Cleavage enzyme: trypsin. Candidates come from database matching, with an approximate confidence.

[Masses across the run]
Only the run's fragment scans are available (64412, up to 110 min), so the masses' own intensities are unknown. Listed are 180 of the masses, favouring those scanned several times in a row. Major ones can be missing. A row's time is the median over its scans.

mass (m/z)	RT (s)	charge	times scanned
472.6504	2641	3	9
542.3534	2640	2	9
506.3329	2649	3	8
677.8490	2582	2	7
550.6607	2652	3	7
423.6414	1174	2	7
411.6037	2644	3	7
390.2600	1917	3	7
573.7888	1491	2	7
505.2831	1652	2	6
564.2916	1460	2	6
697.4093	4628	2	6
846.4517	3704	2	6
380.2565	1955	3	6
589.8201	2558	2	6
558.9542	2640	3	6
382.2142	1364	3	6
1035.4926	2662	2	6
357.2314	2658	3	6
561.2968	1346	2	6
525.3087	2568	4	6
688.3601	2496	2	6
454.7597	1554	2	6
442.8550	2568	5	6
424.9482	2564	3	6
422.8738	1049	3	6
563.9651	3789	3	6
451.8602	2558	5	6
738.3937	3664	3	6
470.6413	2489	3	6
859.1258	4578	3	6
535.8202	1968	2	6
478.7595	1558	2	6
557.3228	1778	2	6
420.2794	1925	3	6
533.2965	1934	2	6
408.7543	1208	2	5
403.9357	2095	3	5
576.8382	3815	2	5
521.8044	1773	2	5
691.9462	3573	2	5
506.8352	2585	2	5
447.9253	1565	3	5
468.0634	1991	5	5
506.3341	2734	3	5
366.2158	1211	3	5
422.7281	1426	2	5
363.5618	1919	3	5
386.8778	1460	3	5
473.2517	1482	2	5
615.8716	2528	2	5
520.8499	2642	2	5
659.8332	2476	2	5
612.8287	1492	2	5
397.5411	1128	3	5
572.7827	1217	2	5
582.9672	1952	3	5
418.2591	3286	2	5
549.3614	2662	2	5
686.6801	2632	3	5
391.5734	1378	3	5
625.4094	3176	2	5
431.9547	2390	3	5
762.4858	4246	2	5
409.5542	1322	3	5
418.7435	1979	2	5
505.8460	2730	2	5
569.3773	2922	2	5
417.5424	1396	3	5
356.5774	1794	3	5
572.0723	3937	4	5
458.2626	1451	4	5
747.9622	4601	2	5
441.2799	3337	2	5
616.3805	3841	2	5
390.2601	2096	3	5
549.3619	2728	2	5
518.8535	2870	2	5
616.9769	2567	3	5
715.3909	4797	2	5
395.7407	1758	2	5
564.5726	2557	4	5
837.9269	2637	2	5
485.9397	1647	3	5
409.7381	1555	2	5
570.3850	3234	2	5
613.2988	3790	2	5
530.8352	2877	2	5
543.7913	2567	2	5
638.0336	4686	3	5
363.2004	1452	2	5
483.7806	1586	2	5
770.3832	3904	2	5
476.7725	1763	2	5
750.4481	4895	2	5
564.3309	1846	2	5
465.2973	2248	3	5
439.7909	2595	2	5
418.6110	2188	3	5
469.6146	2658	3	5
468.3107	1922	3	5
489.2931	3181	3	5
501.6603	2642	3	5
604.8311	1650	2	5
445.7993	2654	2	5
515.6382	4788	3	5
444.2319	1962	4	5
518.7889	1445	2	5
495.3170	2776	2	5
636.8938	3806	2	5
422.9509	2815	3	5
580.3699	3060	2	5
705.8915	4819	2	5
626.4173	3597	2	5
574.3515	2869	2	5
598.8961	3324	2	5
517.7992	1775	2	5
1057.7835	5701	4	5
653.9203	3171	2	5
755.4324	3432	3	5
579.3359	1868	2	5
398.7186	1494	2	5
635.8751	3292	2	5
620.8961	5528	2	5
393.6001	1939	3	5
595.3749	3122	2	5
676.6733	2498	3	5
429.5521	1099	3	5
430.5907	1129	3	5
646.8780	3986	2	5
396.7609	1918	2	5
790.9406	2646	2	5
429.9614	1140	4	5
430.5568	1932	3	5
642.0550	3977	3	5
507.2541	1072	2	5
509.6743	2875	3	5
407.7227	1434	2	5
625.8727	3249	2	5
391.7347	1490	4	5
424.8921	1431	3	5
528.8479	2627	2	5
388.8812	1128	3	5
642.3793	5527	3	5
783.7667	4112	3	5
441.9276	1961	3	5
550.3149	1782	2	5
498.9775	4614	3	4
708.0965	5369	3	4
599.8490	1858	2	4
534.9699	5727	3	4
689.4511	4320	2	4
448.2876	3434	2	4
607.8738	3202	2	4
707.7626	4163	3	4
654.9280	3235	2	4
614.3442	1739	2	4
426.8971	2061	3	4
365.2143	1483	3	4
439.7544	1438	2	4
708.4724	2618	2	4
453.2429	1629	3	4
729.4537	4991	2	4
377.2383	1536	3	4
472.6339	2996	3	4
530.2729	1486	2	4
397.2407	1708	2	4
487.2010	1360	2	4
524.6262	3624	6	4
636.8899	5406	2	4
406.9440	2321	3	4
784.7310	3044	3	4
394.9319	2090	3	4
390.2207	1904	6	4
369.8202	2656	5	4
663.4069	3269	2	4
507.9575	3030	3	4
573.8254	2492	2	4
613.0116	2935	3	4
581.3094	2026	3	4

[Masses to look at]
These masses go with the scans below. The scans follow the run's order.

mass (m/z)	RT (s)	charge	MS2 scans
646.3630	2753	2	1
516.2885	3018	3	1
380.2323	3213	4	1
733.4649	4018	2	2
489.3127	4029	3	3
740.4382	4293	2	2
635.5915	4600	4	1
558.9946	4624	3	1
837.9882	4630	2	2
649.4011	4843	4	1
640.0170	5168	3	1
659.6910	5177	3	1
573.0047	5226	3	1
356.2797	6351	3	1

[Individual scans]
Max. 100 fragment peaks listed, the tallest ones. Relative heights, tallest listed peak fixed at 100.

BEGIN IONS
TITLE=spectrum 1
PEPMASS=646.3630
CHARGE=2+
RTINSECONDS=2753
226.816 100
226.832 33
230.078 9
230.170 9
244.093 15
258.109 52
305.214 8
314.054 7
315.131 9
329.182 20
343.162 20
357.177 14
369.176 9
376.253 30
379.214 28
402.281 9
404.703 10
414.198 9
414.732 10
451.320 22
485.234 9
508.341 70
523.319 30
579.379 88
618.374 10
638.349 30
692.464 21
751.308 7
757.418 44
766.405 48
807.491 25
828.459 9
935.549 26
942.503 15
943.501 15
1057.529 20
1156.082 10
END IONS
Explained peaks: 451.320: y1; 508.341: y2; 579.379: y3; 692.464: y4; 807.491: y5; 935.549: y7; 258.109: b3; 357.177: b4; 414.198: b5; 485.234: b6; 329.182: a4; 244.093: internal GAD; 343.162: internal ADVG; 305.214: whole tag
Likeliest peptide: AADVGADIAGK(tmtpro)
P(correct): 99%

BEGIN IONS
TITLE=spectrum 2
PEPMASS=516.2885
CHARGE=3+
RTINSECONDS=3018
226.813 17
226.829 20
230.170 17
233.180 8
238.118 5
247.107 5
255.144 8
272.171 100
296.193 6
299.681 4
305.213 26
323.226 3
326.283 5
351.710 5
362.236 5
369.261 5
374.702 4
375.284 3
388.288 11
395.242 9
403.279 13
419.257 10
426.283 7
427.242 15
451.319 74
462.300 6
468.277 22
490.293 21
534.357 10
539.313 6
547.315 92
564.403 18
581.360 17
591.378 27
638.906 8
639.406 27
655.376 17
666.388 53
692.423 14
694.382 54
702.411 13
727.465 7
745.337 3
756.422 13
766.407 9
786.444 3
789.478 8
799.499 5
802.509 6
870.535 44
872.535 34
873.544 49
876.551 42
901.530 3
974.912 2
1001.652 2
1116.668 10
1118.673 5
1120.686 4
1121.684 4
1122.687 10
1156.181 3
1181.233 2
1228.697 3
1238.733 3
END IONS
Explained peaks: 451.319: y1; 299.681: y2^2; 655.376: y3; 756.422: y4; 427.242: y5^2; 362.236: b1; 419.257: b2; 490.293: b3; 547.315: b4; 694.382: b5; 534.357: y2-CH4SO; 591.378: y3-CH4SO; 692.423: y4-CH4SO; 789.478: y5-CH4SO; 395.242: y5-CH4SO^2; 462.300: a3; 666.388: a5; 305.213: whole tag
Likeliest peptide: (tmtpro)-GGAGFPTGM(ox)K(tmtpro)
P(correct): 99%

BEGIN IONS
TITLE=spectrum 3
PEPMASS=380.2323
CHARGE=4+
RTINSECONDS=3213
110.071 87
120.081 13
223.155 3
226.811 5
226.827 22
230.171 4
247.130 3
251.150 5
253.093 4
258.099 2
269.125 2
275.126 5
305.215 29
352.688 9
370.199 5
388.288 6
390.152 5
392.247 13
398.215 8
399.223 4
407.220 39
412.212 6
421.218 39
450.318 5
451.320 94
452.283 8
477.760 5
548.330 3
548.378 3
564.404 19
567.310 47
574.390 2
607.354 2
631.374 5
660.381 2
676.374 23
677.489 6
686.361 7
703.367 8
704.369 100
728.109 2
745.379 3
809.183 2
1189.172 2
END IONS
Explained peaks: 451.320: y1; 564.404: y2; 677.489: y3; 452.283: b1; 567.310: b2; 704.369: b3; 352.688: b3^2; 421.218: b4^2; 477.760: b5^2; 686.361: b3-H2O; 412.212: b4-H2O^2; 676.374: a3; 223.155: internal HL-CO; 247.130: internal HH-CO; 251.150: internal HL; 253.093: internal DH; 275.126: internal HH; 390.152: internal DHH; 110.071: immonium H; 120.081: immonium F; 305.215: whole tag
Likeliest peptide: (tmtpro)-FDHHLLK(tmtpro)
P(correct): 99%

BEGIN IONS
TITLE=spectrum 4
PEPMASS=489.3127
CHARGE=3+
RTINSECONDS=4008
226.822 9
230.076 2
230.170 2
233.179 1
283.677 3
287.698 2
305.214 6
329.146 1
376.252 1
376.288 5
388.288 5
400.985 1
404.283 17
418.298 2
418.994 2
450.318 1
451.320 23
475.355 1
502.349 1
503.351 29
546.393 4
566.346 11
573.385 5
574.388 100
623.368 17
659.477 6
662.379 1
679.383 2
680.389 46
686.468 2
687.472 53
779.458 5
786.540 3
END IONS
Explained peaks: 451.320: y1; 566.346: y2; 283.677: y2^2; 623.368: y3; 680.389: y4; 779.458: y5; 404.283: b1; 503.351: b2; 574.388: b3; 687.472: b4; 786.540: b5; 662.379: y4-H2O; 376.288: a1; 475.355: a2; 546.393: a3; 659.477: a4; 230.076: internal GGD; 329.146: internal VGGD; 305.214: whole tag
Likeliest peptide: (tmtpro)-VVAIVGGDK(tmtpro)
P(correct): 99%

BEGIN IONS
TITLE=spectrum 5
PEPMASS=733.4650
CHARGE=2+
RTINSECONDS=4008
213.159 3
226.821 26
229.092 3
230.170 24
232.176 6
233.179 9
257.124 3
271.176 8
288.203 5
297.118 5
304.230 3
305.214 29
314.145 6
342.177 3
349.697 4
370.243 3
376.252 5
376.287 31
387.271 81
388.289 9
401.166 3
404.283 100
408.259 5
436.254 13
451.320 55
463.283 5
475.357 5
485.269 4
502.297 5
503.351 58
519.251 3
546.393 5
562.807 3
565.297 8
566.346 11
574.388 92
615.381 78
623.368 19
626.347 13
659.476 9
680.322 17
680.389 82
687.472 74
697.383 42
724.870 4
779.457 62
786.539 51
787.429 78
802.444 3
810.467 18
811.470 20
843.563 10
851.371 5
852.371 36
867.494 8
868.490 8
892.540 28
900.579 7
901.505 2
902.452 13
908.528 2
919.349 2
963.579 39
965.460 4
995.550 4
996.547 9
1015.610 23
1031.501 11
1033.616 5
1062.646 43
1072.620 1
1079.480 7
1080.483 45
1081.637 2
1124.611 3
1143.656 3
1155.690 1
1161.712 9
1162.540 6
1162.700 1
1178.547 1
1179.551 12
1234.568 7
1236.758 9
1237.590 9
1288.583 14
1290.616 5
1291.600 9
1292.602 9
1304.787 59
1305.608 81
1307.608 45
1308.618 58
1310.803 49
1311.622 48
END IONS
The same neutral mass as scan 4, in a different charge state and at about the same time. The peaks in common include scan 4's b3, b4, b5, y1, y2, y3, y4 and y5.
Explained peaks: 451.320: y1; 566.346: y2; 623.368: y3; 680.389: y4; 779.457: y5; 892.540: y6; 963.579: y7; 1062.646: y8; 404.283: b1; 503.351: b2; 574.388: b3; 687.472: b4; 786.539: b5; 843.563: b6; 900.579: b7; 1015.610: b8; 376.287: a1; 475.357: a2; 546.393: a3; 659.476: a4; 213.159: internal IV; 305.214: whole tag
Likeliest peptide: (tmtpro)-VVAIVGGDK(tmtpro)
P(correct): 99%
Probably co-isolated: (tmtpro)-MEDGDLDVLR (2+), giving 288.203: y2; 387.271: y3; 502.297: y4; 565.297: b2; 615.381: y5; 680.322: b3; 787.429: y7; 852.371: b5; 902.452: y8; 965.460: b6; 1031.501: y9; 1080.483: b7; 1179.551: b8

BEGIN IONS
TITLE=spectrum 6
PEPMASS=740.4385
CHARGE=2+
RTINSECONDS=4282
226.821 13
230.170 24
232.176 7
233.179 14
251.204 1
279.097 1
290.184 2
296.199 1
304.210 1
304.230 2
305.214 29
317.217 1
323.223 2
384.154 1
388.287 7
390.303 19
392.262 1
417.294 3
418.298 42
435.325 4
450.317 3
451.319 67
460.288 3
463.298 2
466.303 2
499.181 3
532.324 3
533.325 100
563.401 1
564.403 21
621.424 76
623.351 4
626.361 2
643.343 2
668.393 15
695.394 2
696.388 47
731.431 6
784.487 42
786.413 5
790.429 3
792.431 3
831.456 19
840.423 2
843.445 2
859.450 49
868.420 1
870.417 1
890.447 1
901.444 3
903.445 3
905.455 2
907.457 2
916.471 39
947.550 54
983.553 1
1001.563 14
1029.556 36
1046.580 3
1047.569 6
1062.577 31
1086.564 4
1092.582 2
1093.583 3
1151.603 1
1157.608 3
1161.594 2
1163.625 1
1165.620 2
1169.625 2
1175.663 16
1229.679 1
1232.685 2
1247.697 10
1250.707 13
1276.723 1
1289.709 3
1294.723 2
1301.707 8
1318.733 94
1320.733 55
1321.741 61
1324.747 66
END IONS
Explained peaks: 451.319: y1; 564.403: y2; 621.424: y3; 784.487: y4; 947.550: y5; 1062.577: y6; 418.298: b1; 533.325: b2; 696.388: b3; 859.450: b4; 916.471: b5; 1029.556: b6; 390.303: a1; 668.393: a3; 831.456: a4; 1001.563: a6; 731.431: prec-H2O^2; 279.097: internal DY; 384.154: internal YYG; 499.181: internal DYYG; 305.214: whole tag
Likeliest peptide: (tmtpro)-LDYYGLK(tmtpro)
P(correct): 99%

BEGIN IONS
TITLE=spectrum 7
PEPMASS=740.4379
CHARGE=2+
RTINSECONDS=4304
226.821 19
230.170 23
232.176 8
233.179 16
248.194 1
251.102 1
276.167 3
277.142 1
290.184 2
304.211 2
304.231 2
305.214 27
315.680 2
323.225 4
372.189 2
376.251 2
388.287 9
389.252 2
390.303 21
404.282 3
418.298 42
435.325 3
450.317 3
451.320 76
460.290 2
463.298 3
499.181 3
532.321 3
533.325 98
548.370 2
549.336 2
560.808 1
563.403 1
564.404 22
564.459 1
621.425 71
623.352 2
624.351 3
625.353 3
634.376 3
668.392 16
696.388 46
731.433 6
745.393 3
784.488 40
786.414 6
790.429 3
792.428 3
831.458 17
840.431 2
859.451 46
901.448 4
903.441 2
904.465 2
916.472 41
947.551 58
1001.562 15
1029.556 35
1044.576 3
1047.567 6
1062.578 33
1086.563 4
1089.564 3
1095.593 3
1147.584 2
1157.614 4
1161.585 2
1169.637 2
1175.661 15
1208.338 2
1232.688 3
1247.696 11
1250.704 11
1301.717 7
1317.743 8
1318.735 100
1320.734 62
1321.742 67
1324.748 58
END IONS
The same precursor as scan 6 and at about the same time. The peaks in common include scan 6's b5, b6, y1, y2, y3, y4, y5 and y6.
Explained peaks: 451.320: y1; 564.404: y2; 621.425: y3; 784.488: y4; 947.551: y5; 1062.578: y6; 418.298: b1; 533.325: b2; 696.388: b3; 859.451: b4; 916.472: b5; 1029.556: b6; 1044.576: y6-H2O; 390.303: a1; 668.392: a3; 831.458: a4; 1001.562: a6; 731.433: prec-H2O^2; 499.181: internal DYYG; 305.214: whole tag
Likeliest peptide: (tmtpro)-LDYYGLK(tmtpro)
P(correct): 99%

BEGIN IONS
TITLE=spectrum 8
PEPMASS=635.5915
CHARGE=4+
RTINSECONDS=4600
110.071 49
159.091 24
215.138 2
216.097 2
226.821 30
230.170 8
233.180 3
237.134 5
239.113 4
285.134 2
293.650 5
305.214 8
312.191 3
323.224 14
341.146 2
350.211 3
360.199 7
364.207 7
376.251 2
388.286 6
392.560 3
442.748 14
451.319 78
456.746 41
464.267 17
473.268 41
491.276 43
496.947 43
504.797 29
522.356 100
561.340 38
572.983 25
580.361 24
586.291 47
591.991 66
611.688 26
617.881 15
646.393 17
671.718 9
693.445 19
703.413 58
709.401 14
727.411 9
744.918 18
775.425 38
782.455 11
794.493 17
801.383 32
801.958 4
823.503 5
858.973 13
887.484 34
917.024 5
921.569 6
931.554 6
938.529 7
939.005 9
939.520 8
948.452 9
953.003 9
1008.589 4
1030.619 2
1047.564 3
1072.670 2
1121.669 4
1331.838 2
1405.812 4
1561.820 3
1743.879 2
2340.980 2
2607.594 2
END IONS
Explained peaks: 360.199: y3; 586.291: y5; 293.650: y5^2; 801.383: y7; 948.452: y8; 727.411: b3; 364.207: b3^2; 1008.589: b6; 504.797: b6^2; 1121.669: b7; 561.340: b7^2; 617.881: b8^2; 646.393: b9^2; 1405.812: b10; 703.413: b10^2; 285.134: y5-NH3^2; 580.361: b2-H2O; 709.401: b3-H2O; 341.146: internal PEN; 110.071: immonium H; 159.091: immonium W; 305.214: whole tag
Likeliest peptide: (tmtpro)-RHEPALLIGNWFSQPENAR
P(correct): 99%
Probably co-isolated: (tmtpro)-QNLDHFIIK(tmtpro)DPTLVHTLEK(tmtpro) (5+), giving 451.319: y1; 693.445: y3; 775.425: b4; 794.493: y4; 931.554: y5; 1030.619: y6

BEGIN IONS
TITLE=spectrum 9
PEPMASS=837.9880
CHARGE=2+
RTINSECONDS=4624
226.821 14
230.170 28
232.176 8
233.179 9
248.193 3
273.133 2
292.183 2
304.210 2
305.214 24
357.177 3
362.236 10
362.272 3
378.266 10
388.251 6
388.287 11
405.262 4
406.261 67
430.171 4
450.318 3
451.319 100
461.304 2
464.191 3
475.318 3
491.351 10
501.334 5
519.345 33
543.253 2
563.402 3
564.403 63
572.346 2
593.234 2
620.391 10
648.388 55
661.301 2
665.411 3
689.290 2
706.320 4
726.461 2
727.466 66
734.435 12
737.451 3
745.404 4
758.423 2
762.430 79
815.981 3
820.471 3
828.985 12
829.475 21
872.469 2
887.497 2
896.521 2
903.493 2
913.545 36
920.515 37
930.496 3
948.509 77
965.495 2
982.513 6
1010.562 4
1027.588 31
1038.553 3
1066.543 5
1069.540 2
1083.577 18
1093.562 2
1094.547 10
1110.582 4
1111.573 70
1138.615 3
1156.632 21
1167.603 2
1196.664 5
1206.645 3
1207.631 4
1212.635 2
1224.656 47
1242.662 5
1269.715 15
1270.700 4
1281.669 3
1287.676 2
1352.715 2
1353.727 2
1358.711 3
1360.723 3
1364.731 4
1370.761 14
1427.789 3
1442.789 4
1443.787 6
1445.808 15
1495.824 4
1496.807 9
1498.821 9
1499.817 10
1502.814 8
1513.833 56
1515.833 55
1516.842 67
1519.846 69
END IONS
Explained peaks: 451.319: y1; 564.403: y2; 727.466: y3; 913.545: y4; 1027.588: y5; 1156.632: y6; 1269.715: y7; 406.261: b1; 519.345: b2; 648.388: b3; 762.430: b4; 948.509: b5; 1111.573: b6; 1224.656: b7; 896.521: y4-NH3; 1010.562: y5-NH3; 1138.615: y6-H2O; 501.334: b2-H2O; 745.404: b4-NH3; 930.496: b5-H2O; 1093.562: b6-H2O; 1094.547: b6-NH3; 1206.645: b7-H2O; 1207.631: b7-NH3; 378.266: a1; 491.351: a2; 620.391: a3; 734.435: a4; 920.515: a5; 1083.577: a6; 1196.664: a7; 828.985: prec-H2O^2; 829.475: prec-NH3^2; 357.177: internal IEN; 430.171: internal ENW; 464.191: internal NWY; 543.253: internal IENW; 593.234: internal ENWY; 305.214: whole tag
Likeliest peptide: (tmtpro)-TIENWYLK(tmtpro)
P(correct): 99%

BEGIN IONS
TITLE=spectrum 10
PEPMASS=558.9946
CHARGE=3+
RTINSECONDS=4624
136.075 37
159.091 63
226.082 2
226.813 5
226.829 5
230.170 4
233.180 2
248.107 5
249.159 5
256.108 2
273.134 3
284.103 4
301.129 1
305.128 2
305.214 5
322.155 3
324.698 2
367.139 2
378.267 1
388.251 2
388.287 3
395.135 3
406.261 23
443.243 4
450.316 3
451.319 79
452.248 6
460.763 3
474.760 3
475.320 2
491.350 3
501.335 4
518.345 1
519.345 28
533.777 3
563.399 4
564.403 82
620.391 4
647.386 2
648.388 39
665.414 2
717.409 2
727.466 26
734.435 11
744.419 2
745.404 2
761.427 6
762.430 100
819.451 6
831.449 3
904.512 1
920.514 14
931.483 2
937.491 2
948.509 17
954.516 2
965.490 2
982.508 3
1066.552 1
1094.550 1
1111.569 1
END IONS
Same neutral mass as scan 9, in a different charge state and at about the same time. The peaks in common include that scan's b2, b3, b4, b5, b6, y1, y2 and y3.
Explained peaks: 451.319: y1; 564.403: y2; 727.466: y3; 406.261: b1; 519.345: b2; 648.388: b3; 762.430: b4; 948.509: b5; 1111.569: b6; 501.335: b2-H2O; 744.419: b4-H2O; 745.404: b4-NH3; 931.483: b5-NH3; 1094.550: b6-NH3; 378.267: a1; 491.350: a2; 620.391: a3; 734.435: a4; 920.514: a5; 273.134: internal NW-CO; 301.129: internal NW; 136.075: immonium Y; 159.091: immonium W; 305.214: whole tag
Likeliest peptide: (tmtpro)-TIENWYLK(tmtpro)
P(correct): 99%

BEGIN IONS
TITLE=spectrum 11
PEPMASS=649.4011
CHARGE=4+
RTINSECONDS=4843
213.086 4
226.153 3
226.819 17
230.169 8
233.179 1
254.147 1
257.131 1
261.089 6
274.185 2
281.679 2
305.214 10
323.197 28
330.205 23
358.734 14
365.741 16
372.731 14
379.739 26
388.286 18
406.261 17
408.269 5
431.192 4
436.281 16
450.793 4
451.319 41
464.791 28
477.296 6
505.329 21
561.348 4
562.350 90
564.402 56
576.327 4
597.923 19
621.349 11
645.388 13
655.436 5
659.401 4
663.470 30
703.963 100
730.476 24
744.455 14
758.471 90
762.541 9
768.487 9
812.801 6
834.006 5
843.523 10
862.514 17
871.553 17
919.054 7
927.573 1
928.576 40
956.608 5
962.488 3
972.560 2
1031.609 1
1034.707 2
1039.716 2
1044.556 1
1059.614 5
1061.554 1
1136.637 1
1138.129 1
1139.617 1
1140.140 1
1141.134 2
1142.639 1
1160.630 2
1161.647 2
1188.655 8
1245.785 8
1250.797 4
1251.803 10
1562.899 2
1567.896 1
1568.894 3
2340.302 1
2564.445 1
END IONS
Explained peaks: 451.319: y1; 564.402: y2; 663.470: y3; 762.541: y4; 597.923: y5^2; 655.436: y6^2; 703.963: y7^2; 768.487: y8^2; 834.006: y9^2; 862.514: y10^2; 919.054: y11^2; 406.261: b1; 505.329: b2; 562.350: b3; 659.401: b4; 758.471: b5; 871.553: b6; 928.576: b7; 1059.614: b8; 1188.655: b9; 730.476: a5; 213.086: internal PD; 254.147: internal VGP; 261.089: internal ME; 431.192: internal LGME; 645.388: internal PDK(tmtpro); 744.455: internal PDK(tmtpro)V; 843.523: internal PDK(tmtpro)VV; 956.608: internal PDK(tmtpro)VVL; 305.214: whole tag
Likeliest peptide: (tmtpro)-TVGPVLGMEPDK(tmtpro)VVLK(tmtpro)
P(correct): 99%

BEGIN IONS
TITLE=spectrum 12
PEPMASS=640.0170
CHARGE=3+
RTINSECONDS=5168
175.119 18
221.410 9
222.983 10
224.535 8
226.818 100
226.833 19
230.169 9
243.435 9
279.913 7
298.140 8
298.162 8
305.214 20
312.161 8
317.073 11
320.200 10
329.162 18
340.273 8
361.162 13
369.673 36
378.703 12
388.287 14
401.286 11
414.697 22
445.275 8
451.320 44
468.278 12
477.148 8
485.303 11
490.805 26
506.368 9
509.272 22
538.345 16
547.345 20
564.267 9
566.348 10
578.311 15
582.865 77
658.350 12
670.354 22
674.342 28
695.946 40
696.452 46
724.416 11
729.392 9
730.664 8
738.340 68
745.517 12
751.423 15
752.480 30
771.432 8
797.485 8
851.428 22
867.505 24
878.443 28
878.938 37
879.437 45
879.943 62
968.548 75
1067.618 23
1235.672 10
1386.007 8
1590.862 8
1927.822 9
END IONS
Explained peaks: 175.119: y1; 401.286: y3; 538.345: y4; 320.200: y5^2; 752.480: y6; 867.505: y7; 968.548: y8; 1067.618: y9; 509.272: b2; 738.340: b4; 851.428: b5; 445.275: b2-CH4SO; 674.342: b4-CH4SO; 305.214: whole tag
Likeliest peptide: (tmtpro)-GM(ox)NDLVTDITHLIR
P(correct): 99%

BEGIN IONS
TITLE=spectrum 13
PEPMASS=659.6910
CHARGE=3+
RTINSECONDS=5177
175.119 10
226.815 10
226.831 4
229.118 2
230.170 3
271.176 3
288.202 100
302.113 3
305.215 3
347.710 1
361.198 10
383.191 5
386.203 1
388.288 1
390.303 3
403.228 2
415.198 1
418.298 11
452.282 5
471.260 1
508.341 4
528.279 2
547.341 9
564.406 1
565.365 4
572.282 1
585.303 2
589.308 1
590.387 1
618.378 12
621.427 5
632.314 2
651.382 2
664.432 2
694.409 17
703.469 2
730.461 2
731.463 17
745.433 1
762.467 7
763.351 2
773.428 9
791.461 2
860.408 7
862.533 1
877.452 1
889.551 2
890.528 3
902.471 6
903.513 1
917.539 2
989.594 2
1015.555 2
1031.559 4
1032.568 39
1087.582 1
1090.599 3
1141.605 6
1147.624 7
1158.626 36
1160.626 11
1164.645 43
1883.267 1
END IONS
Explained peaks: 175.119: y1; 361.198: y2; 632.314: y5; 763.351: y6; 860.408: y7; 452.282: b1; 565.365: b2; 694.409: b3; 791.461: b4; 890.528: b5; 989.594: b6; 862.533: a5; 305.215: whole tag
Likeliest peptide: (tmtpro)-FIEPVVQPMGVDWR
P(correct): 90%

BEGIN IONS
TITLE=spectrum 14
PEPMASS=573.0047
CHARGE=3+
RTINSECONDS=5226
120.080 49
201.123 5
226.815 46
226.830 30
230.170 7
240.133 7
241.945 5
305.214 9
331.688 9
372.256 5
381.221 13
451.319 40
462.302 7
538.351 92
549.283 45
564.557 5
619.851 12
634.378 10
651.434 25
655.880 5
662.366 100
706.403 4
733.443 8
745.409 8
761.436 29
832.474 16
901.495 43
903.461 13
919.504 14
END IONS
Explained peaks: 451.319: y1; 538.351: y2; 651.434: y3; 549.283: b2; 662.366: b3; 761.436: b4; 832.474: b5; 919.504: b6; 901.495: b6-H2O; 634.378: a3; 733.443: a4; 201.123: internal LS; 120.080: immonium F; 305.214: whole tag
Likeliest peptide: (tmtpro)-EDLVASFLSK(tmtpro)
P(correct): 99%

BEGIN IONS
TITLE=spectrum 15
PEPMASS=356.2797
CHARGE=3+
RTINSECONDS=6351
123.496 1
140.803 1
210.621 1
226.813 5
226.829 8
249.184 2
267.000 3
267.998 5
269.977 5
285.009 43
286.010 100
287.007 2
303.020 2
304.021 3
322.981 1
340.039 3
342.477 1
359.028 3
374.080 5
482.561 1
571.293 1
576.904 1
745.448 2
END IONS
Explained peaks: nothing assigned
Likeliest peptide: unassigned

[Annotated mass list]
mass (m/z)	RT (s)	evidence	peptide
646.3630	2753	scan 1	AADVGADIAGK(tmtpro)
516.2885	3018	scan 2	(tmtpro)-GGAGFPTGM(ox)K(tmtpro)
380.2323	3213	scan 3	(tmtpro)-FDHHLLK(tmtpro)
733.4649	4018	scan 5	(tmtpro)-VVAIVGGDK(tmtpro)
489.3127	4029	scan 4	(tmtpro)-VVAIVGGDK(tmtpro)
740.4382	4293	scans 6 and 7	(tmtpro)-LDYYGLK(tmtpro)
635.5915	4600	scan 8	(tmtpro)-RHEPALLIGNWFSQPENAR
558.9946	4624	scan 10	(tmtpro)-TIENWYLK(tmtpro)
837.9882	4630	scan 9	(tmtpro)-TIENWYLK(tmtpro)
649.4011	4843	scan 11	(tmtpro)-TVGPVLGMEPDK(tmtpro)VVLK(tmtpro)
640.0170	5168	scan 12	(tmtpro)-GM(ox)NDLVTDITHLIR
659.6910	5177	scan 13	(tmtpro)-FIEPVVQPMGVDWR
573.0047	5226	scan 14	(tmtpro)-EDLVASFLSK(tmtpro)
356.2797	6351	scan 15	unlabelled